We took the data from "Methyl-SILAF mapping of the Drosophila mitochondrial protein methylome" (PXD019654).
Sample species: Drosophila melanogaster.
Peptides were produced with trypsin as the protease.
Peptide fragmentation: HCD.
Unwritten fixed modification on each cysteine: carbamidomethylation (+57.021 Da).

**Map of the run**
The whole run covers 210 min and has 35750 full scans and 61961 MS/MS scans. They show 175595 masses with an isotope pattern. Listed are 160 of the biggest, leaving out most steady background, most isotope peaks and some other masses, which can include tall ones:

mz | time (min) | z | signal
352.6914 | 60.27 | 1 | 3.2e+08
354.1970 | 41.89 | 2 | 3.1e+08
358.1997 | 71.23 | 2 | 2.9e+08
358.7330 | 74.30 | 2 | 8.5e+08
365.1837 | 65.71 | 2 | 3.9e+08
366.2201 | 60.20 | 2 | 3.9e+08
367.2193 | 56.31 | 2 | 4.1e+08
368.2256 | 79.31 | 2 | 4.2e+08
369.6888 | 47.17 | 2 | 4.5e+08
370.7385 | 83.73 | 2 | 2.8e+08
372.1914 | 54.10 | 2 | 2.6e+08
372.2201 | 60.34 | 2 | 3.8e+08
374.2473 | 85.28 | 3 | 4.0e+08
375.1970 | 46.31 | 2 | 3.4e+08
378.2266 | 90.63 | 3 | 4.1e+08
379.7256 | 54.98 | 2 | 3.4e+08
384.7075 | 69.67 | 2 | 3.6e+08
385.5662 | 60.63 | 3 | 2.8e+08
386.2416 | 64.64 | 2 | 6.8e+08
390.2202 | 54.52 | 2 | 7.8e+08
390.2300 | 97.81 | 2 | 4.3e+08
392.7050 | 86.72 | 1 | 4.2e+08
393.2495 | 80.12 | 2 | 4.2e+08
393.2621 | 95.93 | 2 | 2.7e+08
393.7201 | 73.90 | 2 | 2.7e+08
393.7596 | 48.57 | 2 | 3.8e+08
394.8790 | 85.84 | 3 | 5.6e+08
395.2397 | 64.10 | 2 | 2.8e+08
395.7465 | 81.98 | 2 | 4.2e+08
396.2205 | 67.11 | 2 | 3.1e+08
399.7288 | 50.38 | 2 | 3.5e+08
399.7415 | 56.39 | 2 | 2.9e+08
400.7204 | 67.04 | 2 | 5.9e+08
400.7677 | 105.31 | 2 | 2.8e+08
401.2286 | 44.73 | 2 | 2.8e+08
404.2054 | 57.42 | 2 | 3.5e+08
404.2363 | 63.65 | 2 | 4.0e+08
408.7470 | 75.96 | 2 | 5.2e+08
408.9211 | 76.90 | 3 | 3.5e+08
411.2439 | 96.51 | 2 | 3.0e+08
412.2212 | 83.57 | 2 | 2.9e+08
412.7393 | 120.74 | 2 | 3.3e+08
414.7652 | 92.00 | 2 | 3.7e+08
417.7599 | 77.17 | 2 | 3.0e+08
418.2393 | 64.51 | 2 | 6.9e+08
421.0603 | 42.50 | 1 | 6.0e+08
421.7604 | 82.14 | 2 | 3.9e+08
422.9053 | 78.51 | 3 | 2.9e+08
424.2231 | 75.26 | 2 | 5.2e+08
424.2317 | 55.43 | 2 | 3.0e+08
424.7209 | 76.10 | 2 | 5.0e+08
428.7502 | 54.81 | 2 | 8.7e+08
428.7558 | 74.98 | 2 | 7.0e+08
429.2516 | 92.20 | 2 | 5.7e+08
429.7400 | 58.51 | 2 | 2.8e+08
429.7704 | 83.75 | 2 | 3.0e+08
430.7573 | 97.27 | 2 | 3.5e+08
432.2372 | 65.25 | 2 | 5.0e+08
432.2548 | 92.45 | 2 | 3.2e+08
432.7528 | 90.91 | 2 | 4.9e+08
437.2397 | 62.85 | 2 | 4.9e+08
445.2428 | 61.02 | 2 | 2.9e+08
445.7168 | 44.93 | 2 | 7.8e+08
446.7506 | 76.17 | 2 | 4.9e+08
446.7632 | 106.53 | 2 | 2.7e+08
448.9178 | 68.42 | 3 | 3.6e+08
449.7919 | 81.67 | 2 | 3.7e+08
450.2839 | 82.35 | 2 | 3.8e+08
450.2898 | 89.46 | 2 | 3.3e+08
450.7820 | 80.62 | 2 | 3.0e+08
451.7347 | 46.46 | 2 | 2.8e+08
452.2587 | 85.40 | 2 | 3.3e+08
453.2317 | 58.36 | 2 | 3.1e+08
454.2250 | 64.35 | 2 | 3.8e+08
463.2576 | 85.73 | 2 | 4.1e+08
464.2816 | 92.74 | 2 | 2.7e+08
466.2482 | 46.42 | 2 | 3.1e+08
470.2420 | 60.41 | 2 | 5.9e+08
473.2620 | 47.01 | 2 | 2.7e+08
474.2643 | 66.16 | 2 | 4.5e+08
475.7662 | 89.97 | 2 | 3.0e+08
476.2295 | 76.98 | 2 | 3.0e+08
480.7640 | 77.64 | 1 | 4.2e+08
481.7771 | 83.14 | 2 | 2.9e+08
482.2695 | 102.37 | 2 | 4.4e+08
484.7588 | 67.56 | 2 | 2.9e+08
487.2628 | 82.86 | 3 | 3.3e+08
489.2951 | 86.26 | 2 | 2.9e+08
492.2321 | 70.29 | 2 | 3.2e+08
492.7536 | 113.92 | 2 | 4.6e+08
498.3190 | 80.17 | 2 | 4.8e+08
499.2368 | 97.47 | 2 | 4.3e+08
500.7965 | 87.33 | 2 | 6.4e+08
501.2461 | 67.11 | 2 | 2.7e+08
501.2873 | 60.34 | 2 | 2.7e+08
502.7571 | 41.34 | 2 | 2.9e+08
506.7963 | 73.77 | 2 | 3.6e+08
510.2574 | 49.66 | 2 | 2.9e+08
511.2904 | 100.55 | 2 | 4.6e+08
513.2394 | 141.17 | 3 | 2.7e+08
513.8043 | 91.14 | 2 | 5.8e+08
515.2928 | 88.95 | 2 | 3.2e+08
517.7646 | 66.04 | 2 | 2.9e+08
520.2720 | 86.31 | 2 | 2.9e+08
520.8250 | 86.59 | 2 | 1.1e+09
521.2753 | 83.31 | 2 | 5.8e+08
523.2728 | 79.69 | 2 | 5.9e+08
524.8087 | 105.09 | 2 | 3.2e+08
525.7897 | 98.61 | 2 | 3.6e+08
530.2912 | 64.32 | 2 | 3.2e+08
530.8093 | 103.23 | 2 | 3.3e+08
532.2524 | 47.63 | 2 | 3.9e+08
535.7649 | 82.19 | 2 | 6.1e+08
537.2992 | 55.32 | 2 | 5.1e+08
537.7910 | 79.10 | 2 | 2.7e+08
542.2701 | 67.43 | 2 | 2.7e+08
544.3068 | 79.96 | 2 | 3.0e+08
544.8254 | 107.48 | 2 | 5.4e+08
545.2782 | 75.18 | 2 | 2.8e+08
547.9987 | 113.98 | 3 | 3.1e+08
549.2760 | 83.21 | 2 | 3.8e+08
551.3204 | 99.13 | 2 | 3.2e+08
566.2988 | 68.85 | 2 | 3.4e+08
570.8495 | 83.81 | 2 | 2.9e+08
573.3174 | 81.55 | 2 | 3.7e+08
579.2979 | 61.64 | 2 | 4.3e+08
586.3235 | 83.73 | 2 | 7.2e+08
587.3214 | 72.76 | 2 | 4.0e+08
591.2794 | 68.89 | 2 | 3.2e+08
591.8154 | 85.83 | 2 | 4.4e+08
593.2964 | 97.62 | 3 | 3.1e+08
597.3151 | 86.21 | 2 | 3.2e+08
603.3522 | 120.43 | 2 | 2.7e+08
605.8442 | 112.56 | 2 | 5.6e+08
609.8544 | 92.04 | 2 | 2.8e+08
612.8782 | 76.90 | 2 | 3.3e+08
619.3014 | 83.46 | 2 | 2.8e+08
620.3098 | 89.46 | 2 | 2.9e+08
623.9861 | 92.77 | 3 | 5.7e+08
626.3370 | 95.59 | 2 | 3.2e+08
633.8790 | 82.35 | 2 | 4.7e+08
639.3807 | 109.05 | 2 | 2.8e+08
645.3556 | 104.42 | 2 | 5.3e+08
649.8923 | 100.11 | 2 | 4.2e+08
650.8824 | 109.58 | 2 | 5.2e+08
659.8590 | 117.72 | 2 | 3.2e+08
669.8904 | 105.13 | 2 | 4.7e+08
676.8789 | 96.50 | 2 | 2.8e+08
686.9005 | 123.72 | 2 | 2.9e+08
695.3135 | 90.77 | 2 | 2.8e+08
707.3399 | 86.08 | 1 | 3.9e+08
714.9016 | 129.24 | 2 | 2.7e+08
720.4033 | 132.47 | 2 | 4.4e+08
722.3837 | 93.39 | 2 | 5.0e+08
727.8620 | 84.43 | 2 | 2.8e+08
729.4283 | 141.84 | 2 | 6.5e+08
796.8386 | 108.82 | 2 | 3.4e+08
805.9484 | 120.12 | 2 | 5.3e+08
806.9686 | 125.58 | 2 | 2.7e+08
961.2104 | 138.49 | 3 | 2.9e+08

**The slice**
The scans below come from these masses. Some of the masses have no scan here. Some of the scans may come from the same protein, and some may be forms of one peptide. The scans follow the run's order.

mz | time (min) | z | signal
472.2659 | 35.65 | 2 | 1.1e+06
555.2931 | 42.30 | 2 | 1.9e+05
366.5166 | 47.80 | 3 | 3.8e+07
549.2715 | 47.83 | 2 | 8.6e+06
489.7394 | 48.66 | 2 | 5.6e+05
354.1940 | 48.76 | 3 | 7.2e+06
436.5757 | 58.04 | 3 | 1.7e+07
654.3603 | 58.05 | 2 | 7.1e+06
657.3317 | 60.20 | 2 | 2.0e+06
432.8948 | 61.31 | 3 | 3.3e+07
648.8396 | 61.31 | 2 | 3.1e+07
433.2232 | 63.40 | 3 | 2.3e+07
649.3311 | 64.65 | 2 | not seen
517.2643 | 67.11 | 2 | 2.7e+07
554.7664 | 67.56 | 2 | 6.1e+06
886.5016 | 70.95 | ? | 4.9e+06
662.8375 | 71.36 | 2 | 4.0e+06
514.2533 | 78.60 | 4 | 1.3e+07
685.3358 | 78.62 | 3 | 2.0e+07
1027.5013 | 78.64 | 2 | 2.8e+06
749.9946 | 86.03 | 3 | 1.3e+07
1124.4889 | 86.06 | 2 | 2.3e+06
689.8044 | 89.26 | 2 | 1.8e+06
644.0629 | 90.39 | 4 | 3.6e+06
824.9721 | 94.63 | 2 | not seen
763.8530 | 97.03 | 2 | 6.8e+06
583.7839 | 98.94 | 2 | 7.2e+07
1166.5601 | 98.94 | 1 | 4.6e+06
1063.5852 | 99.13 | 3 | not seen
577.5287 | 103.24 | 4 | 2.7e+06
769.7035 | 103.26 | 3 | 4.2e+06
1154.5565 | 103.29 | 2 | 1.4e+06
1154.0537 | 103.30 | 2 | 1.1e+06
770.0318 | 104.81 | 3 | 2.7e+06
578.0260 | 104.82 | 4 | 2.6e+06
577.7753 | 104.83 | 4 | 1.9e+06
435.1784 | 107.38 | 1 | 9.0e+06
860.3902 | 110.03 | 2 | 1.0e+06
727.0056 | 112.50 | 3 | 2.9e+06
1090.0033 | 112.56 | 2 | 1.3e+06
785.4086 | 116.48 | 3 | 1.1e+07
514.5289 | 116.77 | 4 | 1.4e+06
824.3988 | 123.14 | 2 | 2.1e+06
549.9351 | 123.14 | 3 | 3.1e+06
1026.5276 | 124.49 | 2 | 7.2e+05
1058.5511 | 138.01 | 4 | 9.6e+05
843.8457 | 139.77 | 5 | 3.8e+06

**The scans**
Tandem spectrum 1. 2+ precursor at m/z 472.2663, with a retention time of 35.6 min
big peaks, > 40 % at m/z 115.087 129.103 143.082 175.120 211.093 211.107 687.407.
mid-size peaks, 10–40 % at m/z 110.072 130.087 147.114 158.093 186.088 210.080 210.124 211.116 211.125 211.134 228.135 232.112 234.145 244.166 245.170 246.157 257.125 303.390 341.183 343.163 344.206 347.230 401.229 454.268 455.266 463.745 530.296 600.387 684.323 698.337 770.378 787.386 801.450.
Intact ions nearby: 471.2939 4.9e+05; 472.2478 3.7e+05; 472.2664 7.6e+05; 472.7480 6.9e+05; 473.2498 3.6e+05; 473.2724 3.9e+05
Annotation: 115.087 (a2); 129.103 (y1-H2O); 130.087 (y1-NH3); 143.082 (b2); 147.114 (y1); 234.145 (y2); 257.125 (b3); 341.183 (int(PDK)); 344.206 (y6^2); 347.230 (y3); 401.229 (y7^2); 454.268 (int(PDKI)); 687.407 (y6); 801.450 (y7)
Proposed sequence: AANPDKISK
Assignment confidence: 99%
Other contenders: -
From: Succinate dehydrogenase [ubiquinone] flavoprotein subunit, mitochondrial (SdhA, Q94523)

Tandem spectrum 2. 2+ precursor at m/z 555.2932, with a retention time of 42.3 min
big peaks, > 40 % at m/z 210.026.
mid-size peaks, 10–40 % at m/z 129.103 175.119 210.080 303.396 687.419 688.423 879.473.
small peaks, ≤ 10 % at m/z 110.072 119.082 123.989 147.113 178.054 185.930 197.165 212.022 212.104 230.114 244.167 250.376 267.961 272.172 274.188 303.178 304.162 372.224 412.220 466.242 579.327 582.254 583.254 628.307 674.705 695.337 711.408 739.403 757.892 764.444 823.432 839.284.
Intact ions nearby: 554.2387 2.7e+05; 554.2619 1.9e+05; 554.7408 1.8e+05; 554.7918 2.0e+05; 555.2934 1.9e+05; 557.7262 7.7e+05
Annotation: 175.119 (y1); 212.104 (b2-H2O); 230.114 (b2); 303.178 (y2); 466.242 (y3); 579.327 (y4); 764.444 (y6); 879.473 (y7)
Proposed sequence: TQDGKIYQR isolated at M+1
Assignment confidence: 90%
Other contenders: -
From: Succinate dehydrogenase [ubiquinone] flavoprotein subunit, mitochondrial (SdhA, Q94523)

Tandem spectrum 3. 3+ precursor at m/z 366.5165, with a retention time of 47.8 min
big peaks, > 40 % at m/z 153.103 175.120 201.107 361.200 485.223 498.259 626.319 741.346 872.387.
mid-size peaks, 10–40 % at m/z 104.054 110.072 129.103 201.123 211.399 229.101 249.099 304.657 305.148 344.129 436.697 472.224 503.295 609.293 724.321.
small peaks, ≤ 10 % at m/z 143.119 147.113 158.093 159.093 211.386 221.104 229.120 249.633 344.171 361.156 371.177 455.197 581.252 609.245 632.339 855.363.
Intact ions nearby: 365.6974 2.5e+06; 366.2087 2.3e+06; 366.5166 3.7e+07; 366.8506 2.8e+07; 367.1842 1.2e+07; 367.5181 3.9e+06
Annotation: 104.054 (imm. M); 110.072 (imm. H); 158.093 (y1-NH3); 159.093 (imm. W); 175.120 (y1); 201.107 (int(PM-CO)); 229.101 (int(PM)); 249.633 (y3^2); 305.148 (y4-NH3^2); 344.129 (int(PMD)); 344.171 (y2-NH3); 361.200 (y2); 371.177 (y5^2); 436.697 (y6^2); 455.197 (b4-NH3); 472.224 (b4); 485.223 (y7^2); 498.259 (y3); 609.245 (int(PMDQH)); 609.293 (y4-NH3); 626.319 (y4); 724.321 (y5-NH3); 741.346 (y5); 855.363 (y6-NH3); 872.387 (y6)
Proposed sequence: KPMDQHWR
Assignment confidence: 99%
Other contenders: -
From: Succinate dehydrogenase [ubiquinone] flavoprotein subunit, mitochondrial (SdhA, Q94523)

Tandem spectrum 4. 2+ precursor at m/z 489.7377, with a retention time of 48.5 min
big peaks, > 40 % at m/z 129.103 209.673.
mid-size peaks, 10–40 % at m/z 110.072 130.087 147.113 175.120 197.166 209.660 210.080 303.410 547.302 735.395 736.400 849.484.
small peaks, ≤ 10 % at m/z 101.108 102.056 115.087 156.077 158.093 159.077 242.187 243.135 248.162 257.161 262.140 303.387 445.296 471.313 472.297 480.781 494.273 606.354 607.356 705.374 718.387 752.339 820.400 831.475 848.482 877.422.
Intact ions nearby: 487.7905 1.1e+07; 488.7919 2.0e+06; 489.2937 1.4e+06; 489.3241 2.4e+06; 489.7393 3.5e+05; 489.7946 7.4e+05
Annotation: 158.093 (y1-NH3); 159.077 (b2); 175.120 (y1); 547.302 (y5); 705.374 (y7); 820.400 (y8); 877.422 (y9)
Proposed sequence: TGDGTAMVAR
Assignment confidence: 90%
Other contenders: -
From: Succinate dehydrogenase [ubiquinone] flavoprotein subunit, mitochondrial (SdhA, Q94523)

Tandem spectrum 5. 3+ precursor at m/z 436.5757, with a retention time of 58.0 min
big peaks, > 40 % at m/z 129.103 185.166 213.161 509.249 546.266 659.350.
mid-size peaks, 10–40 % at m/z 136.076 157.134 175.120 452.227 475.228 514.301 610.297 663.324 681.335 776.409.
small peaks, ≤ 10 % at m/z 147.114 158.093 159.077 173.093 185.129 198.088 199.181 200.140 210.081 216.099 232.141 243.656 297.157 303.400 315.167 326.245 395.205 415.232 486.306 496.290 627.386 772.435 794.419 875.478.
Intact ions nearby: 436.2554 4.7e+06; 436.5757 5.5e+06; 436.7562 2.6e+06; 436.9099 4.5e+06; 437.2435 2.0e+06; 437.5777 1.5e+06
Annotation: 136.076 (imm. Y); 158.093 (y1-NH3); 175.120 (y1); 198.088 (int(TGG-H2O)); 200.140 (b2); 216.099 (int(TGG)); 232.141 (y2); 297.157 (b3-NH3); 315.167 (int(NTV)); 395.205 (y3); 415.232 (b4); 452.227 (y4); 486.306 (a5); 496.290 (b5-H2O); 509.249 (y5); 514.301 (b5); 610.297 (y6); 627.386 (b6); 663.324 (y7-H2O); 681.335 (y7); 776.409 (y8-H2O); 794.419 (y8); 875.478 (y9-H2O)
Proposed sequence: AKNTVIATGGYGR
Assignment confidence: 99%
Other contenders: -
From: Succinate dehydrogenase [ubiquinone] flavoprotein subunit, mitochondrial (SdhA, Q94523)
Probably co-isolated: VILAGGADR [z=2] - 213.161 (b2); 326.245 (b3); 475.228 (y5); 546.266 (y6); 659.350 (y7); 772.435 (y8)

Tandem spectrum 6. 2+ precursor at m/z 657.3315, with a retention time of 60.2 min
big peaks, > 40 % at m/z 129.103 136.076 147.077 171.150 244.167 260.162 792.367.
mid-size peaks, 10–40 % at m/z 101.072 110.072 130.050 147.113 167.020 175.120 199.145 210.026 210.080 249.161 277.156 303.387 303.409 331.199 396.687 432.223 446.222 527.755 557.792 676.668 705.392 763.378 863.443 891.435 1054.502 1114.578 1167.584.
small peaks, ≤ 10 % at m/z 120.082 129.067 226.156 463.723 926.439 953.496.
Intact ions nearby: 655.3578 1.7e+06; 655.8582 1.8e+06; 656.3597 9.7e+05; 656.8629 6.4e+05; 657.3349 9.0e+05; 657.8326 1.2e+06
Annotation: 101.072 (a2); 110.072 (imm. H); 129.067 (b2); 130.050 (y1-NH3); 136.076 (imm. Y); 147.077 (y1); 249.161 (int(YL-CO)); 260.162 (y2); 277.156 (int(YL)); 396.687 (b8^2); 446.222 (b9^2); 527.755 (b10^2); 792.367 (b8); 863.443 (a9); 891.435 (b9); 1054.502 (b10); 1167.584 (b11)
Proposed sequence: GAGPEKDHVYLQ
Assignment confidence: 75%
Other contenders: anything else - 25%
From: Succinate dehydrogenase [ubiquinone] flavoprotein subunit, mitochondrial (SdhA, Q94523), if the peptide is right

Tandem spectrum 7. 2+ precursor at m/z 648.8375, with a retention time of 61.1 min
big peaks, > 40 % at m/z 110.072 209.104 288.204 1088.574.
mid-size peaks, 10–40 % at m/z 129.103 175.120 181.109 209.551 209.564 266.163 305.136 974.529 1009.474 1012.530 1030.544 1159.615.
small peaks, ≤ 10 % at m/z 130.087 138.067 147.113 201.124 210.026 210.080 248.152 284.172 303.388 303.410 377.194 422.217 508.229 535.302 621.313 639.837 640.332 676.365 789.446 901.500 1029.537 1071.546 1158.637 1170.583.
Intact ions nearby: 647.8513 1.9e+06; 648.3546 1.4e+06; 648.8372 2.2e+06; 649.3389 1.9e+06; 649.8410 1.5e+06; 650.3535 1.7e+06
Annotation: 110.072 (imm. H); 175.120 (y1); 181.109 (a2); 209.104 (b2); 288.204 (y2); 305.136 (b3-H2O); 508.229 (b5); 621.313 (b6); 639.837 (prec-H2O^2); 640.332 (prec-NH3^2); 676.365 (y6); 789.446 (y7); 974.529 (y9); 1009.474 (b10); 1071.546 (y10-NH3); 1088.574 (y10); 1159.615 (y11)
Proposed sequence: HANGQITTADLR
Assignment confidence: 99%
Other contenders: -
From: Succinate dehydrogenase [ubiquinone] flavoprotein subunit, mitochondrial (SdhA, Q94523)

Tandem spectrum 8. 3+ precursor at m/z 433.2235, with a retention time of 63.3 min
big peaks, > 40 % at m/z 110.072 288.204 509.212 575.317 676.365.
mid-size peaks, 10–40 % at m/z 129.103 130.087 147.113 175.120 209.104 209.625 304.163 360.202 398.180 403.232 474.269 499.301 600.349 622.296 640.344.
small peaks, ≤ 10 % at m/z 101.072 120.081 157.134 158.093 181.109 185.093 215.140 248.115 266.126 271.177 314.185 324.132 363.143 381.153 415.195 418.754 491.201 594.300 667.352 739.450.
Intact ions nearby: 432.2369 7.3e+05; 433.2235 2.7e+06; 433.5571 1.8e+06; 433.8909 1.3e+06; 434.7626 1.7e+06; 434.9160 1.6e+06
Compared with scan 7, this peptide measures about 0.99 Da heavier. The peaks in common include that scan's b2, y1, y2 and y6. Moved by the same mass: scan 7's b5 to 509.212, b6 to 622.296.
Annotation: 101.072 (imm. Q); 110.072 (imm. H); 158.093 (y1-NH3); 175.120 (y1); 181.109 (a2); 209.104 (b2); 215.140 (int(IT)); 271.177 (y2-NH3); 288.204 (y2); 324.132 (b3); 363.143 (b4-H2O); 381.153 (b4); 403.232 (y3); 474.269 (y4); 491.201 (b5-H2O); 509.212 (b5); 575.317 (y5); 594.300 (a6); 622.296 (b6); 676.365 (y6)
Proposed sequence: HAN[Deamidated]GQITTADLR
Assignment confidence: 99%
Other contenders: -
From: Succinate dehydrogenase [ubiquinone] flavoprotein subunit, mitochondrial (SdhA, Q94523)

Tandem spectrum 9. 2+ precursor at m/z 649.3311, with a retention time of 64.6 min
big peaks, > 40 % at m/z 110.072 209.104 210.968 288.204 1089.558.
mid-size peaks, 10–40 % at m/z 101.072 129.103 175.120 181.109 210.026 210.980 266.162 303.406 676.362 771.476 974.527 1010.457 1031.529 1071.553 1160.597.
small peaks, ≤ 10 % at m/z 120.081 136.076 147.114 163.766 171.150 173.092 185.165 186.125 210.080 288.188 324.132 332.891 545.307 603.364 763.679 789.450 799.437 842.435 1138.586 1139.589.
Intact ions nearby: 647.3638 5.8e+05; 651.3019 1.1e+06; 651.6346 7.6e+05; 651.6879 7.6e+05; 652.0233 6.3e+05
The same neutral mass as scan 8, in a different charge state. Shared peaks include scan 8's b2, b3, y1, y2 and y6.
Annotation: 101.072 (imm. Q); 110.072 (imm. H); 173.092 (int(TA)); 175.120 (y1); 181.109 (a2); 209.104 (b2); 288.204 (y2); 324.132 (b3); 676.362 (y6); 789.450 (y7); 974.527 (y9); 1010.457 (b10); 1071.553 (y10-H2O); 1089.558 (y10); 1160.597 (y11)
Proposed sequence: HAN[Deamidated]GQITTADLR
Assignment confidence: 99%
Other contenders: -
From: Succinate dehydrogenase [ubiquinone] flavoprotein subunit, mitochondrial (SdhA, Q94523)

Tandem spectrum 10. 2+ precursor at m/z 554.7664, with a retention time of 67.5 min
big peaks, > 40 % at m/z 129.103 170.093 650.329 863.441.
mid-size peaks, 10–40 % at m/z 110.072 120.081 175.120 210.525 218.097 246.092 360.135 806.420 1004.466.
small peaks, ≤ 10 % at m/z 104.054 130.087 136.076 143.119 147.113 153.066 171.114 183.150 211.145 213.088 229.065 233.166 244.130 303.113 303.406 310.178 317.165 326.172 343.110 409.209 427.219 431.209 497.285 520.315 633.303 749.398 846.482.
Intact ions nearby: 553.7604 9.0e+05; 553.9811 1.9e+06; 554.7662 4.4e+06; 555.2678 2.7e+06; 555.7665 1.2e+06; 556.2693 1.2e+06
Annotation: 104.054 (imm. M); 136.076 (imm. Y); 175.120 (y1); 218.097 (a2); 229.065 (b2-NH3); 246.092 (b2); 303.113 (b3); 343.110 (b4-NH3); 360.135 (b4); 633.303 (y5-NH3); 650.329 (y5); 749.398 (y6); 806.420 (y7); 863.441 (y8)
Proposed sequence: NMGGVPTNYR
Assignment confidence: 99%
Other contenders: -
From: Succinate dehydrogenase [ubiquinone] flavoprotein subunit, mitochondrial (SdhA, Q94523)

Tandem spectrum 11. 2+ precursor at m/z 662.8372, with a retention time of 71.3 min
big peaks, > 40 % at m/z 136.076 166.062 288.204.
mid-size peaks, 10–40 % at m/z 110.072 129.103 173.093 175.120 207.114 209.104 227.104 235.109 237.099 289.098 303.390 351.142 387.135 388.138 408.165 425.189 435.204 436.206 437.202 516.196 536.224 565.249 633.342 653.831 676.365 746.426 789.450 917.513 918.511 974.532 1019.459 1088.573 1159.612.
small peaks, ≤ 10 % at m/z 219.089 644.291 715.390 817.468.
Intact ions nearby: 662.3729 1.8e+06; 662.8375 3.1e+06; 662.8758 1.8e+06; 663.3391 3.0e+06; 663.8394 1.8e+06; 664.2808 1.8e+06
Against scan 7, the neutral mass is about 28.00 Da heavier. Recurring here: that scan's y1, y2, y6, y7, y9, y10 and y11. Moved by the same mass: scan 7's b2 to 237.099, b5 to 536.224.
Annotation: 110.072 (imm. H); 166.062 (b1); 173.093 (int(TA)); 175.120 (y1); 209.104 (a2); 219.089 (b2-H2O); 237.099 (b2); 288.204 (y2); 351.142 (b3); 408.165 (b4); 536.224 (b5); 653.831 (prec-H2O^2); 676.365 (y6); 789.450 (y7); 917.513 (y8); 974.532 (y9); 1019.459 (b10-H2O); 1088.573 (y10); 1159.612 (y11)
Proposed sequence: [Formyl]-HANGQITTADLR
Assignment confidence: 90%
Other contenders: -
From: Succinate dehydrogenase [ubiquinone] flavoprotein subunit, mitochondrial (SdhA, Q94523)

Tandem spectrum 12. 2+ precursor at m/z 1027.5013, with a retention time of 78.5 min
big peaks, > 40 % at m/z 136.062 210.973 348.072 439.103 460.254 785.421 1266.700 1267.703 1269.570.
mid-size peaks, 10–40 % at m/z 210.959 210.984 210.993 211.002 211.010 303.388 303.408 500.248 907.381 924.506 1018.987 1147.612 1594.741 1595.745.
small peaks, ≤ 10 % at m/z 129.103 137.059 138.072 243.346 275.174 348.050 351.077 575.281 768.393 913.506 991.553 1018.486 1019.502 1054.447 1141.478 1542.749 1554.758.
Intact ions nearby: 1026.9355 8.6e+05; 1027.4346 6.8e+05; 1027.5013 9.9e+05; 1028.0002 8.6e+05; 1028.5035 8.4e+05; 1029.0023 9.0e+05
Annotation: 129.103 (y1-H2O); 275.174 (y2); 460.254 (y4); 500.248 (b4); 575.281 (y5); 768.393 (y7-NH3); 785.421 (y7); 907.381 (b7); 913.506 (y8); 1018.486 (prec-H2O^2); 1018.987 (prec-NH3^2); 1054.447 (b8); 1141.478 (b9); 1147.612 (y10); 1269.570 (b10); 1554.758 (y13); 1594.741 (b13); 1595.745 (b13 isotope)
Proposed sequence: VREDEYDFSKPLDGQQK
Assignment confidence: 99%
Other contenders: -
From: Succinate dehydrogenase [ubiquinone] flavoprotein subunit, mitochondrial (SdhA, Q94523)

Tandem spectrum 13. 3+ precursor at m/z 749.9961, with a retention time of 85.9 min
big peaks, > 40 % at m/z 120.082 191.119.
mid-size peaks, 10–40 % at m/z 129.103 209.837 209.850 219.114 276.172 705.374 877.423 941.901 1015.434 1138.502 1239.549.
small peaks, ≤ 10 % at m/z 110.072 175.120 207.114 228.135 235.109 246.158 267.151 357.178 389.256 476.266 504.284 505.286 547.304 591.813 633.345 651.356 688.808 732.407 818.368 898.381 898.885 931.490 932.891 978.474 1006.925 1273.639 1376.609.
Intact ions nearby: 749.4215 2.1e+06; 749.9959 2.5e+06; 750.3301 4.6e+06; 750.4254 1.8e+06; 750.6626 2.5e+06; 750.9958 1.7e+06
Compared with scan 4, the neutral mass is about 1269.51 Da heavier. Recurring here: scan 4's y1, y5, y7 and y9.
Annotation: 110.072 (imm. H); 120.082 (imm. F); 175.120 (y1); 191.119 (a2); 207.114 (int(FS-CO)); 219.114 (b2); 235.109 (int(FS)); 246.158 (y2); 476.266 (y4); 547.304 (y5); 688.808 (y13^2); 705.374 (y7); 818.368 (y16^2); 877.423 (y9); 898.381 (y17^2); 898.885 (y17^2 isotope); 932.891 (y18-H2O^2); 941.901 (y18^2); 978.474 (y10); 1006.925 (y19-NH3^2); 1015.434 (y19^2); 1138.502 (y11); 1239.549 (y12); 1376.609 (y13)
Proposed sequence: AFFSCTSAHTCTGDGTAMVAR
Assignment confidence: 99%
Other contenders: -
From: Succinate dehydrogenase [ubiquinone] flavoprotein subunit, mitochondrial (SdhA, Q94523)

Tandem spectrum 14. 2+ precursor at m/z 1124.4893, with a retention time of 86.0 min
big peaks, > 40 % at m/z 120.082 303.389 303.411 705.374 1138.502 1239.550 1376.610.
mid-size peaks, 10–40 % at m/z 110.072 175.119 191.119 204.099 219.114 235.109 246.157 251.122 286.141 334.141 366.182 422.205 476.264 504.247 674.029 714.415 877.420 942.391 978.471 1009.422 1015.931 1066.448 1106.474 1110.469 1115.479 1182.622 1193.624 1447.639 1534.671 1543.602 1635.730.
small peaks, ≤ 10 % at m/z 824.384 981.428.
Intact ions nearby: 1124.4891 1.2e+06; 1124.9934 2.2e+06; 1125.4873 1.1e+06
The same neutral mass as scan 13, in a different charge state and at about the same time. The peaks in common include scan 13's y2, y4, y7, y9, y10, y11, y12 and y13.
Annotation: 110.072 (imm. H); 120.082 (imm. F); 175.119 (y1); 191.119 (a2); 219.114 (b2); 235.109 (int(FS)); 246.157 (y2); 366.182 (b3); 476.264 (y4); 705.374 (y7); 877.420 (y9); 978.471 (y10); 981.428 (a9); 1009.422 (b9); 1110.469 (b10); 1115.479 (prec-H2O^2); 1138.502 (y11); 1239.550 (y12); 1376.610 (y13); 1447.639 (y14); 1534.671 (y15); 1543.602 (b14); 1635.730 (y16)
Proposed sequence: AFFSCTSAHTCTGDGTAMVAR
Assignment confidence: 99%
Other contenders: -
From: Succinate dehydrogenase [ubiquinone] flavoprotein subunit, mitochondrial (SdhA, Q94523)

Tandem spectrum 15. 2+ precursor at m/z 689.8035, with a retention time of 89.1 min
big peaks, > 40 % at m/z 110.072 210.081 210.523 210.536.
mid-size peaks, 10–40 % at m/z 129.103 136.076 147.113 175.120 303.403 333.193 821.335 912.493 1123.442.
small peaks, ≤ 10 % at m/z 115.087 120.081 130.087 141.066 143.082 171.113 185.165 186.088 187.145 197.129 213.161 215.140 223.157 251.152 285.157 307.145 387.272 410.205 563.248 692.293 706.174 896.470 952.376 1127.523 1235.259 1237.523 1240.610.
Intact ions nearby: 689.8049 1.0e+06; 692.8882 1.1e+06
Annotation: 115.087 (a2); 129.103 (y1-H2O); 130.087 (y1-NH3); 143.082 (b2); 147.113 (y1); 333.193 (y2); 410.205 (b5-NH3); 563.248 (y4); 692.293 (y5); 821.335 (y6); 952.376 (y7); 1123.442 (y9)
Proposed sequence: AALGNMEEDDWK
Assignment confidence: 99%
Other contenders: -
From: Succinate dehydrogenase [ubiquinone] flavoprotein subunit, mitochondrial (SdhA, Q94523)

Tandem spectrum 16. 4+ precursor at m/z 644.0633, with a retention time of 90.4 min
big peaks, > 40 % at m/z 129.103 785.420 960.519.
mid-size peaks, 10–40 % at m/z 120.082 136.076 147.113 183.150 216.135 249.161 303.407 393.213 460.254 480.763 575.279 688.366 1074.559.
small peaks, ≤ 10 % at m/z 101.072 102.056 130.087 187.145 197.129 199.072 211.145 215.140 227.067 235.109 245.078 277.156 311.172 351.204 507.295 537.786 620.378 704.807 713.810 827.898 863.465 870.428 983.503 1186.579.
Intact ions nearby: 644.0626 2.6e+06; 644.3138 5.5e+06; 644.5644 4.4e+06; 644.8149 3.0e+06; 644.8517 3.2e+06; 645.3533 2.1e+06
Compared with scan 12, the neutral mass is about 519.24 Da heavier. The peaks in common include scan 12's y4, y5 and y7.
Annotation: 101.072 (imm. Q); 102.056 (a1); 120.082 (imm. F); 129.103 (y1-H2O); 130.087 (y1-NH3); 136.076 (imm. Y); 147.113 (y1); 227.067 (b2-H2O); 245.078 (b2); 393.213 (y7^2); 460.254 (y4); 575.279 (y5); 688.366 (y6); 704.807 (b11-H2O^2); 713.810 (b11^2); 785.420 (y7)
Proposed sequence: EDFKVREDEYDFSKPLDGQQK
Assignment confidence: 90%
Other contenders: -
From: Succinate dehydrogenase [ubiquinone] flavoprotein subunit, mitochondrial (SdhA, Q94523)
Probably co-isolated: LTNPNEIGVGFK [z=2] - 215.140 (b2); 351.204 (y3); 507.295 (y5); 620.378 (y6); 863.465 (y8); 960.519 (y9); 1074.559 (y10)

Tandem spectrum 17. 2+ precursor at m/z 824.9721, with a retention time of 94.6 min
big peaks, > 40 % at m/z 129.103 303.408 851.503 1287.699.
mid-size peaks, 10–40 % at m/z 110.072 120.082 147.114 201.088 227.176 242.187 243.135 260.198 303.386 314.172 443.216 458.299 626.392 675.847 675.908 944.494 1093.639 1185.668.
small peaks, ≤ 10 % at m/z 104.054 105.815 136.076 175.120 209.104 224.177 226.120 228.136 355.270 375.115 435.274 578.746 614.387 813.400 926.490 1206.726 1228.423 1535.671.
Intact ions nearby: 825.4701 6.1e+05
Annotation: 129.103 (y1-H2O); 147.114 (y1); 226.120 (int(PGA)); 242.187 (y2-H2O); 243.135 (b2); 260.198 (y2); 314.172 (b3); 443.216 (b4); 458.299 (y4); 626.392 (y6); 851.503 (y9); 1093.639 (y11); 1206.726 (y12)
Proposed sequence: [Formyl]-TIAELNKPGAPAPTLK
Assignment confidence: 90%
Other contenders: -
From: Succinate dehydrogenase [ubiquinone] flavoprotein subunit, mitochondrial (SdhA, Q94523)

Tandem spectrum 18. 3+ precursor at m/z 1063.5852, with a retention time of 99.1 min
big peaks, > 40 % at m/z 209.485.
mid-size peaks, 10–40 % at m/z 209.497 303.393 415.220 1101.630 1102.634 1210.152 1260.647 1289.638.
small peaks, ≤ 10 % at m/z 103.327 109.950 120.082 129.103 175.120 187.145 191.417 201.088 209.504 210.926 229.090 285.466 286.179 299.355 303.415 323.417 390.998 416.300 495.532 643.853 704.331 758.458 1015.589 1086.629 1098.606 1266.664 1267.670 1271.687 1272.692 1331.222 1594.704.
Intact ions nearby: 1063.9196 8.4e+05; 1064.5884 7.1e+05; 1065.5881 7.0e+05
Annotation: 175.120 (y1); 187.145 (a2); 286.179 (b3); 415.220 (b4); 416.300 (y3); 758.458 (y6); 1015.589 (y9); 1086.629 (y10); 1210.152 (y24^2); 1272.692 (y12); 1331.222 (y26^2)
Proposed sequence: TIAELNKPGAPAPTLKENAGEASVANLDKLR
Assignment confidence: 90%
Other contenders: -
From: Succinate dehydrogenase [ubiquinone] flavoprotein subunit, mitochondrial (SdhA, Q94523)

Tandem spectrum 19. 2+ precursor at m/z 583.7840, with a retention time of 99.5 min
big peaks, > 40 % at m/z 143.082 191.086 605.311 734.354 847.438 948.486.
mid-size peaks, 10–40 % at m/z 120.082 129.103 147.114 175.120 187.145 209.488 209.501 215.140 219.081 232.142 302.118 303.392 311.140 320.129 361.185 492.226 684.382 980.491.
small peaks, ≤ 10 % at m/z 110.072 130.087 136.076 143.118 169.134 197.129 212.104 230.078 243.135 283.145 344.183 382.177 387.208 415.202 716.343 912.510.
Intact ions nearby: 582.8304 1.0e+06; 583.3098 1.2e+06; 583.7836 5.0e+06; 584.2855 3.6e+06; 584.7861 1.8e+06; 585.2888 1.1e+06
Annotation: 175.120 (y1); 187.145 (int(TI-CO)); 191.086 (a2); 197.129 (int(TI-H2O)); 215.140 (int(TI)); 219.081 (b2); 232.142 (y2); 243.135 (int(IE)); 302.118 (b3-H2O); 320.129 (b3); 344.183 (int(TIE)); 361.185 (y3); 415.202 (b4-H2O); 492.226 (y4); 605.311 (y5); 716.343 (y6-H2O); 734.354 (y6); 847.438 (y7); 948.486 (y8)
Proposed sequence: SMTIEIMEGR
Assignment confidence: 99%
Other contenders: -
From: Succinate dehydrogenase [ubiquinone] flavoprotein subunit, mitochondrial (SdhA, Q94523)

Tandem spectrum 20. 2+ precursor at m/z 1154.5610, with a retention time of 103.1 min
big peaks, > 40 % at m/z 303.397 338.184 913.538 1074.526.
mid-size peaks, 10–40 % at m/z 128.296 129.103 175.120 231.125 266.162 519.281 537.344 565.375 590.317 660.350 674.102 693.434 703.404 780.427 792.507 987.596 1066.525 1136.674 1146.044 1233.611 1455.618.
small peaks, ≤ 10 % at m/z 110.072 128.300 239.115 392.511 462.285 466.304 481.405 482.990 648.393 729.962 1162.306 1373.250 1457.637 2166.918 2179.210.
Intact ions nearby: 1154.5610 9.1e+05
Annotation: 110.072 (imm. H); 175.120 (y1); 266.162 (b2); 338.184 (y2); 462.285 (b4-H2O); 780.427 (y6); 1066.525 (y9); 1455.618 (y12)
Proposed sequence: KHTLSWVCNDNGDITLDYR isolated at M+1
Assignment confidence: 90%
Other contenders: -
From: Succinate dehydrogenase [ubiquinone] flavoprotein subunit, mitochondrial (SdhA, Q94523)

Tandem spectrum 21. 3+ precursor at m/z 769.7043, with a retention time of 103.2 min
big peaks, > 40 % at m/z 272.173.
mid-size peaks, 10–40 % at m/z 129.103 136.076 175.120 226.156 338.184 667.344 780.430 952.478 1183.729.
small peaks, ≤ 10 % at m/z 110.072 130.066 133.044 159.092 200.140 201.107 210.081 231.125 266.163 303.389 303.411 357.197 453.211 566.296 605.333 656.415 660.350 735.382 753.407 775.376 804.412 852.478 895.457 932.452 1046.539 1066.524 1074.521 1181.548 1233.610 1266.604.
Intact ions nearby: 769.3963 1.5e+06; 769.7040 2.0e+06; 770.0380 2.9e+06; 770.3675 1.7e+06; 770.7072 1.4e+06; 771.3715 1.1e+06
Annotation: 110.072 (imm. H); 133.044 (imm. C(cam)); 136.076 (imm. Y); 159.092 (imm. W); 175.120 (y1); 266.163 (b2); 338.184 (y2); 453.211 (y3); 566.296 (y4); 667.344 (y5); 753.407 (b6); 780.430 (y6); 852.478 (b7); 895.457 (y7); 952.478 (y8); 1066.524 (y9); 1181.548 (y10)
Proposed sequence: KHTLSWVCNDNGDITLDYR
Assignment confidence: 99%
Other contenders: -
From: Succinate dehydrogenase [ubiquinone] flavoprotein subunit, mitochondrial (SdhA, Q94523)

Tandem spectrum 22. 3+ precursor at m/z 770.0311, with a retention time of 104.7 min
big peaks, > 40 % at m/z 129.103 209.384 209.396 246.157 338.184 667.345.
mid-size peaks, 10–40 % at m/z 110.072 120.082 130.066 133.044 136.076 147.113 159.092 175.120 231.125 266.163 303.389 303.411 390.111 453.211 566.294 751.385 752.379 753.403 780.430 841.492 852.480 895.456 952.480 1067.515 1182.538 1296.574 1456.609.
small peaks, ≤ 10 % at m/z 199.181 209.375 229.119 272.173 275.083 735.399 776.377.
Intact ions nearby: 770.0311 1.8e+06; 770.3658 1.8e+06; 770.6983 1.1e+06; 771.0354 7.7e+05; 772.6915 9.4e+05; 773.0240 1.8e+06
Compared with scan 21, the neutral mass is about 0.98 Da heavier. The peaks in common include scan 21's y1, y2, y3, y4, y5, y6, y7 and y8. Moved by the same mass: that scan's y9 to 1067.515, y10 to 1182.538.
Annotation: 110.072 (imm. H); 133.044 (imm. C(cam)); 136.076 (imm. Y); 159.092 (imm. W); 175.120 (y1); 229.119 (int(DI)); 266.163 (b2); 275.083 (int(CN)); 338.184 (y2); 390.111 (int(CND)); 453.211 (y3); 566.294 (y4); 667.345 (y5); 735.399 (b6-H2O); 753.403 (b6); 780.430 (y6); 852.480 (b7); 895.456 (y7); 952.480 (y8); 1067.515 (y9); 1182.538 (y10); 1296.574 (y11); 1456.609 (y12)
Proposed sequence: KHTLSWVCNDN[Deamidated]GDITLDYR
Assignment confidence: 98%
Other contenders: -
From: Succinate dehydrogenase [ubiquinone] flavoprotein subunit, mitochondrial (SdhA, Q94523)

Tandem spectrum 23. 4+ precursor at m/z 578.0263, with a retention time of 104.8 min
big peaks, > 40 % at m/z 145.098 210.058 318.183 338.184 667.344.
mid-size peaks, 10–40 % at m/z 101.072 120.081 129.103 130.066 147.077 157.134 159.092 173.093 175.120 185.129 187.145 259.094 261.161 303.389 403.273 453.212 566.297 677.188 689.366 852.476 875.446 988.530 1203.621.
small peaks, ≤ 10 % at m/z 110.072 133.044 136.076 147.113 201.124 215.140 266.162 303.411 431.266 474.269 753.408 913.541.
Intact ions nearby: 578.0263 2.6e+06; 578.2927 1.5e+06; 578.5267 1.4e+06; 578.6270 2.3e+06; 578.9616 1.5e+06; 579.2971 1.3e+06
Annotation: 110.072 (imm. H); 133.044 (imm. C(cam)); 136.076 (imm. Y); 159.092 (imm. W); 175.120 (y1); 266.162 (b2); 338.184 (y2); 453.212 (y3); 566.297 (y4); 667.344 (y5); 753.408 (b6); 852.476 (b7)
Proposed sequence: KHTLSWVCNDN[Deamidated]GDITLDYR isolated at M+1
Assignment confidence: 75%
Other contenders: KHTLSWVCN[Deamidated]DNGDITLDYR isolated at M+1 - 15%
From: Succinate dehydrogenase [ubiquinone] flavoprotein subunit, mitochondrial (SdhA, Q94523)

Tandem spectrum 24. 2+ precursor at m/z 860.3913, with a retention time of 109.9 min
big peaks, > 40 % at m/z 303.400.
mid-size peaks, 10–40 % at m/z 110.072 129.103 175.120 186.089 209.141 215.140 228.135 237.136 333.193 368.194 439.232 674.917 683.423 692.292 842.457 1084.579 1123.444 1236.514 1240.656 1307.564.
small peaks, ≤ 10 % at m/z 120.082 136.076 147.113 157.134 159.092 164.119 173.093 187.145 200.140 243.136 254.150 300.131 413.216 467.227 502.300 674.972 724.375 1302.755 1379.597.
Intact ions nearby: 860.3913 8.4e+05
Compared with scan 15, the neutral mass is about 341.18 Da heavier. Shared peaks include that scan's y1, y2, y5 and y9.
Annotation: 129.103 (y1-H2O); 147.113 (y1); 159.092 (imm. W); 200.140 (a3); 228.135 (b3); 333.193 (y2); 413.216 (b5); 467.227 (b6-NH3); 692.292 (y5); 1123.444 (y9); 1236.514 (y10); 1307.564 (y11)
Proposed sequence: GGINAALGNMEEDDWK
Assignment confidence: 90%
Other contenders: -
From: Succinate dehydrogenase [ubiquinone] flavoprotein subunit, mitochondrial (SdhA, Q94523)

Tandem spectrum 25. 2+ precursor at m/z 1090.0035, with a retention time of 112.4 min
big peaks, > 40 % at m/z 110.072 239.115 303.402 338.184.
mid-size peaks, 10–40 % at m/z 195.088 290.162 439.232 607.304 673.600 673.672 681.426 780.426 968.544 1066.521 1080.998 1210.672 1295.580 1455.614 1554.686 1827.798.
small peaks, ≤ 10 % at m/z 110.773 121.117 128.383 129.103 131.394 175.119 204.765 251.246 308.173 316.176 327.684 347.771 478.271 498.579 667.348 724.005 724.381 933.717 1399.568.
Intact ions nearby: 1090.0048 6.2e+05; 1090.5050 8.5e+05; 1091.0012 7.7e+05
Compared with scan 21, this peptide measures about 128.10 Da lighter. Recurring here: scan 21's y1, y2, y5, y6 and y9. Shifted by that mass: scan 21's b7 to 724.381 (b6 here).
Annotation: 110.072 (imm. H); 175.119 (y1); 239.115 (b2); 338.184 (y2); 439.232 (b4); 607.304 (b5-H2O); 667.348 (y5); 724.381 (b6); 780.426 (y6); 1066.521 (y9); 1080.998 (prec-H2O^2); 1295.580 (y11); 1399.568 (b12); 1455.614 (y12); 1554.686 (y13); 1827.798 (y15)
Proposed sequence: HTLSWVCNDNGDITLDYR
Assignment confidence: 99%
Other contenders: -
From: Succinate dehydrogenase [ubiquinone] flavoprotein subunit, mitochondrial (SdhA, Q94523)

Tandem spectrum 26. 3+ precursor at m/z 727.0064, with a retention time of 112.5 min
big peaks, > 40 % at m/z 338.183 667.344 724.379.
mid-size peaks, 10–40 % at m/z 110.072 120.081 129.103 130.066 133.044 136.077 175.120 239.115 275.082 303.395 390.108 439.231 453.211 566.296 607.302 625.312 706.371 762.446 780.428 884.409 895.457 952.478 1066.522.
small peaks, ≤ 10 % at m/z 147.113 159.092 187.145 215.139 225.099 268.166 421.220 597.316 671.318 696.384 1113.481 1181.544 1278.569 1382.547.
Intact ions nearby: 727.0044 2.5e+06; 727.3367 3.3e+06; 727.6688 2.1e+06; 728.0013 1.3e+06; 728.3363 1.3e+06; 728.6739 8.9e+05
The same neutral mass as scan 25, at another charge and at about the same time. The peaks in common include that scan's b2, b4, b6, y1, y2, y5, y6 and y9.
Annotation: 110.072 (imm. H); 133.044 (imm. C(cam)); 136.077 (imm. Y); 159.092 (imm. W); 175.120 (y1); 187.145 (int(TL-CO)); 215.139 (int(TL)); 239.115 (b2); 275.082 (int(CN)); 338.183 (y2); 390.108 (int(CND)); 421.220 (b4-H2O); 439.231 (b4); 453.211 (y3); 566.296 (y4); 597.316 (a5); 607.302 (b5-H2O); 625.312 (b5); 667.344 (y5); 696.384 (a6); 706.371 (b6-H2O); 724.379 (b6); 780.428 (y6); 884.409 (b7); 895.457 (y7); 952.478 (y8); 1066.522 (y9); 1113.481 (b9); 1181.544 (y10); 1278.569 (y11-NH3); 1382.547 (b12-NH3)
Proposed sequence: HTLSWVCNDNGDITLDYR
Assignment confidence: 99%
Other contenders: -
From: Succinate dehydrogenase [ubiquinone] flavoprotein subunit, mitochondrial (SdhA, Q94523)

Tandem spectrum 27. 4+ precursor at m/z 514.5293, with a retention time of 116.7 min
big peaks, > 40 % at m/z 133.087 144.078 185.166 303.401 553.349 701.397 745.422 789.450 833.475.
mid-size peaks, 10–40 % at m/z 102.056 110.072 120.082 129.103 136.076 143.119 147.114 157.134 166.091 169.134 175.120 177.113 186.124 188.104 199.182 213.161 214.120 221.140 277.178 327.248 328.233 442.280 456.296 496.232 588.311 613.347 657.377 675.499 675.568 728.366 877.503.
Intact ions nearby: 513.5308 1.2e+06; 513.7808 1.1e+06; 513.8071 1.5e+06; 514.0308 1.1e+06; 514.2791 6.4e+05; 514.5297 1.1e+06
Annotation: 102.056 (imm. E); 175.120 (y1); 186.124 (a2); 214.120 (b2); 277.178 (y5^2); 456.296 (y4); 553.349 (y5)
Proposed sequence: NVIDTTLDNEVSTVPPAIR isolated at M+1
Assignment confidence: 60%
Other contenders: anything else - 40%
From: Succinate dehydrogenase [ubiquinone] flavoprotein subunit, mitochondrial (SdhA, Q94523), if the peptide is right

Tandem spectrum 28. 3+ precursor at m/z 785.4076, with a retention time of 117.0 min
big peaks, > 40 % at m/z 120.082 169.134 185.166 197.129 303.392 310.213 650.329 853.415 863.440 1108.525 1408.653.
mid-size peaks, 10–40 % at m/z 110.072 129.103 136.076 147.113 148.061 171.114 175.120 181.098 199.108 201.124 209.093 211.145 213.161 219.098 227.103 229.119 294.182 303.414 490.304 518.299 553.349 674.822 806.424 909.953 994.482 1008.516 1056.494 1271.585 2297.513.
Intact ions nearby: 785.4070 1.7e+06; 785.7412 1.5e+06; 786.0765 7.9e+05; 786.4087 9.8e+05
Compared with scan 10, the neutral mass is about 1245.68 Da heavier. The peaks in common include scan 10's y1, y5, y7 and y8.
Annotation: 110.072 (imm. H); 136.076 (imm. Y); 169.134 (int(PV-CO)); 175.120 (y1); 185.166 (int(VL-CO)); 197.129 (int(PV)); 199.108 (a2); 201.124 (int(TV)); 209.093 (b2-H2O); 211.145 (int(PI)); 213.161 (int(VL)); 227.103 (b2); 310.213 (int(IPV)); 518.299 (b5-H2O); 650.329 (y5); 806.424 (y7); 853.415 (y15^2); 863.440 (y8); 909.953 (y16^2); 994.482 (y9); 1108.525 (y10); 1271.585 (y11); 1408.653 (y12)
Proposed sequence: EPIPVLPTVHYNMGGVPTNYR
Assignment confidence: 99%
Other contenders: -
From: Succinate dehydrogenase [ubiquinone] flavoprotein subunit, mitochondrial (SdhA, Q94523)

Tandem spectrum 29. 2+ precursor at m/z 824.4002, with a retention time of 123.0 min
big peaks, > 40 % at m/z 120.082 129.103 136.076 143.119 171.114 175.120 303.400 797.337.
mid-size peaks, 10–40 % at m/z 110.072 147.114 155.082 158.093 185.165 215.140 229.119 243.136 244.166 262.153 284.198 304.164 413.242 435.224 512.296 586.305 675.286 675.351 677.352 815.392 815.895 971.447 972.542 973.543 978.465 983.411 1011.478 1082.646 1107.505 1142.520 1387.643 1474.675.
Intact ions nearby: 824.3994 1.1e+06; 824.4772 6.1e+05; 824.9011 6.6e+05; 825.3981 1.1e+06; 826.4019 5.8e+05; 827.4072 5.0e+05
Annotation: 120.082 (imm. F); 136.076 (imm. Y); 143.119 (a2); 158.093 (y1-NH3); 171.114 (b2); 175.120 (y1); 215.140 (int(LE-CO)); 243.136 (int(LE)); 262.153 (y2); 284.198 (b3); 435.224 (b4); 677.352 (b6); 815.392 (prec-H2O^2); 815.895 (prec-H2O^2 isotope); 971.447 (y8); 1011.478 (b9); 1142.520 (b10)
Proposed sequence: AVIELENYGMPFSR and a sodium ion in place of a proton (+21.982 Da), position not fixed by the fragments
Assignment confidence: 90%
Other contenders: -
From: Succinate dehydrogenase [ubiquinone] flavoprotein subunit, mitochondrial (SdhA, Q94523)

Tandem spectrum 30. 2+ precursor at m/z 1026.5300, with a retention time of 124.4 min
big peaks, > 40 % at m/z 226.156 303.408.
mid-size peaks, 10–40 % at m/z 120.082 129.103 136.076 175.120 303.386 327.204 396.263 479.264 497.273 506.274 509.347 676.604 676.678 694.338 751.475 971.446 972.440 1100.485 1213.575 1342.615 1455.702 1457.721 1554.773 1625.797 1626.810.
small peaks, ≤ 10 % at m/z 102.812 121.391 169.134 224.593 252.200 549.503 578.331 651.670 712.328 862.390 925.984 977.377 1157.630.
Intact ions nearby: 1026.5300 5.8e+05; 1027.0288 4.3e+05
Annotation: 120.082 (imm. F); 136.076 (imm. Y); 175.120 (y1); 396.263 (int(PKAV)); 479.264 (b5-H2O); 497.273 (b5); 506.274 (y4); 509.347 (int(PKAVI)); 578.331 (b6-H2O); 694.338 (y6); 925.984 (y16^2); 971.446 (y8); 1100.485 (y9); 1213.575 (y10); 1342.615 (y11); 1455.702 (y12); 1554.773 (y13); 1625.797 (y14); 1626.810 (y14 isotope)
Proposed sequence: EAPKAVIELENYGMPFSR isolated at M+1
Assignment confidence: 99%
Other contenders: -
From: Succinate dehydrogenase [ubiquinone] flavoprotein subunit, mitochondrial (SdhA, Q94523)

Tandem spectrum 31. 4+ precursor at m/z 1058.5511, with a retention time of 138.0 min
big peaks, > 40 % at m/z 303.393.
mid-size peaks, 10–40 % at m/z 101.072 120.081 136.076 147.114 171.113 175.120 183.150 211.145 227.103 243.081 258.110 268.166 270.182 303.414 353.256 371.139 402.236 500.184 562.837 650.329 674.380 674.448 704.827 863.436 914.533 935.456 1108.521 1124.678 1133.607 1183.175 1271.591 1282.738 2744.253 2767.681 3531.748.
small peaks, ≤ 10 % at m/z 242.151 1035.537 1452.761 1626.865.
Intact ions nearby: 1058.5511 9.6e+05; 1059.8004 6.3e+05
Annotation: 120.081 (imm. F); 136.076 (imm. Y); 175.120 (y1); 183.150 (a2); 211.145 (b2); 268.166 (b3); 650.329 (y5); 704.827 (y12^2); 863.436 (y8); 1108.521 (y10); 1271.591 (y11)
Proposed sequence: LPGISETAM[Oxidation]IFAGVDVTREPIPVLPTVHYNMGGVPTNYR isolated at M+3
Assignment confidence: 60%
Other contenders: anything else - 40%
From: Succinate dehydrogenase [ubiquinone] flavoprotein subunit, mitochondrial (SdhA, Q94523), if the peptide is right

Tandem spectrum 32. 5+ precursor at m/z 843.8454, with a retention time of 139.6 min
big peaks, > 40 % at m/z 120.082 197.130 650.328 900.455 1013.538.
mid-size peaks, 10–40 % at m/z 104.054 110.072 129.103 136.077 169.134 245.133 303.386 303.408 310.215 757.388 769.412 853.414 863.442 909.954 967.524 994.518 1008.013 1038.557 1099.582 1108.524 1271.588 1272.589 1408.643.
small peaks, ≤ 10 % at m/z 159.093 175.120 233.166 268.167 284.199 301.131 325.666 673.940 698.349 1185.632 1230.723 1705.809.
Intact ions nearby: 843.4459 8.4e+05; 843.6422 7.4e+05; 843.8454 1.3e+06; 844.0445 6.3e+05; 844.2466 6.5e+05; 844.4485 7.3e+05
Annotation: 104.054 (imm. M); 110.072 (imm. H); 120.082 (imm. F); 136.077 (imm. Y); 169.134 (int(PV-CO)); 175.120 (y1); 197.130 (int(PV)); 245.133 (int(MI)); 268.167 (b3); 301.131 (int(HY)); 310.215 (int(IPV)); 325.666 (y5^2); 650.328 (y5); 769.412 (b8); 853.414 (y15^2); 863.442 (y8); 900.455 (b9); 909.954 (y16^2); 994.518 (b19^2); 1008.013 (y18^2); 1013.538 (b10); 1099.582 (b21^2); 1108.524 (y10); 1271.588 (y11); 1272.589 (y11 isotope); 1408.643 (y12); 1705.809 (y15)
Proposed sequence: LPGISETAMIFAGVDVTREPIPVLPTVHYNMGGVPTNYR isolated at M+3
Assignment confidence: 90%
Other contenders: -
From: Succinate dehydrogenase [ubiquinone] flavoprotein subunit, mitochondrial (SdhA, Q94523)

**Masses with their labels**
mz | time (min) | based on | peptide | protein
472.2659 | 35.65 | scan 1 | AANPDKISK | SdhA
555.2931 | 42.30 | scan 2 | TQDGKIYQR isolated at M+1 | SdhA
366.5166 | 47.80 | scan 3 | KPMDQHWR | SdhA
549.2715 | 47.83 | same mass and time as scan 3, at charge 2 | KPMDQHWR | SdhA
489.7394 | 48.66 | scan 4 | TGDGTAMVAR | SdhA
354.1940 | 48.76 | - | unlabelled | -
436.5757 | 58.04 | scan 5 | AKNTVIATGGYGR | SdhA
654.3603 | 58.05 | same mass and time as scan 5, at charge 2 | AKNTVIATGGYGR | SdhA
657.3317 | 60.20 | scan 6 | GAGPEKDHVYLQ (uncertain) | SdhA, if the peptide is right
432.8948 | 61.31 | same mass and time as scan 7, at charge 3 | HANGQITTADLR | SdhA
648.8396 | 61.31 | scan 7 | HANGQITTADLR | SdhA
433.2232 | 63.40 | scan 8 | HAN[Deamidated]GQITTADLR | SdhA
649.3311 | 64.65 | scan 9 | HAN[Deamidated]GQITTADLR | SdhA
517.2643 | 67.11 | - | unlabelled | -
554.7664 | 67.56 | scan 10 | NMGGVPTNYR | SdhA
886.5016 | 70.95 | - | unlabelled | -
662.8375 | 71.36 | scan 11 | [Formyl]-HANGQITTADLR | SdhA
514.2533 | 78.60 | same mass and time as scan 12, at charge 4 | VREDEYDFSKPLDGQQK | SdhA
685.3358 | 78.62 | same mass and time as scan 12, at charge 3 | VREDEYDFSKPLDGQQK | SdhA
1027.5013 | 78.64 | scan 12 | VREDEYDFSKPLDGQQK | SdhA
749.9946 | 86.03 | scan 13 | AFFSCTSAHTCTGDGTAMVAR | SdhA
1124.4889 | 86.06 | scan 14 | AFFSCTSAHTCTGDGTAMVAR | SdhA
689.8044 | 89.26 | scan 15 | AALGNMEEDDWK | SdhA
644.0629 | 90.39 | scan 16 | EDFKVREDEYDFSKPLDGQQK | SdhA
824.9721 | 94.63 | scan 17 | [Formyl]-TIAELNKPGAPAPTLK | SdhA
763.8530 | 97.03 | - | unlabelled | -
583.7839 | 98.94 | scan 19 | SMTIEIMEGR | SdhA
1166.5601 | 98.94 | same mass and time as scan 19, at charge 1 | SMTIEIMEGR | SdhA
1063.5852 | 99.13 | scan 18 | TIAELNKPGAPAPTLKENAGEASVANLDKLR | SdhA
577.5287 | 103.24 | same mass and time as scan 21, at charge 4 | KHTLSWVCNDNGDITLDYR | SdhA
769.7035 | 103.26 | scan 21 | KHTLSWVCNDNGDITLDYR | SdhA
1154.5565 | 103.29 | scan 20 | KHTLSWVCNDNGDITLDYR isolated at M+1 | SdhA
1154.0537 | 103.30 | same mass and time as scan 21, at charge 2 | KHTLSWVCNDNGDITLDYR | SdhA
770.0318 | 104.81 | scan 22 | KHTLSWVCNDN[Deamidated]GDITLDYR | SdhA
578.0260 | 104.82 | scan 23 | KHTLSWVCNDN[Deamidated]GDITLDYR isolated at M+1 (uncertain) | SdhA
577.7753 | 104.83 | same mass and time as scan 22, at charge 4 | KHTLSWVCNDN[Deamidated]GDITLDYR | SdhA
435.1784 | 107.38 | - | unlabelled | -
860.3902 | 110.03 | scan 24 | GGINAALGNMEEDDWK | SdhA
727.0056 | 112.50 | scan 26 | HTLSWVCNDNGDITLDYR | SdhA
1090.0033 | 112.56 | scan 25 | HTLSWVCNDNGDITLDYR | SdhA
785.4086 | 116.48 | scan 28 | EPIPVLPTVHYNMGGVPTNYR | SdhA
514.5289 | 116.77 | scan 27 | NVIDTTLDNEVSTVPPAIR isolated at M+1 (uncertain) | SdhA, if the peptide is right
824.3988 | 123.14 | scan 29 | AVIELENYGMPFSR and a sodium ion in place of a proton (+21.982 Da), position not fixed by the fragments | SdhA
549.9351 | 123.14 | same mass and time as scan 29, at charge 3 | AVIELENYGMPFSR, carrying a sodium ion in place of a proton (+21.982 Da) at an undetermined site | SdhA
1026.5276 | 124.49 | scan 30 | EAPKAVIELENYGMPFSR isolated at M+1 | SdhA
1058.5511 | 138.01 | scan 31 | LPGISETAM[Oxidation]IFAGVDVTREPIPVLPTVHYNMGGVPTNYR isolated at M+3 (uncertain) | SdhA, if the peptide is right
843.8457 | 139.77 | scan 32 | LPGISETAMIFAGVDVTREPIPVLPTVHYNMGGVPTNYR isolated at M+3 | SdhA

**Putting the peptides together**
- Scans 1, 2, 3, 4, 5, 7, 8, 9, 10, 11, 12, 13, 14, 15, 16, 17, 18, 19, 20, 21, 22, 23, 24, 25, 26, 28, 29, 30 and 32: 21 peptides of Succinate dehydrogenase [ubiquinone] flavoprotein subunit, mitochondrial (SdhA, Q94523). These scans cover residues 42-50, 102-117, 142-168, 246-279, 343-352, 377-415, 468-510 and 593-640 of its 661 residues. Scans 6, 27 and 31 may belong here too.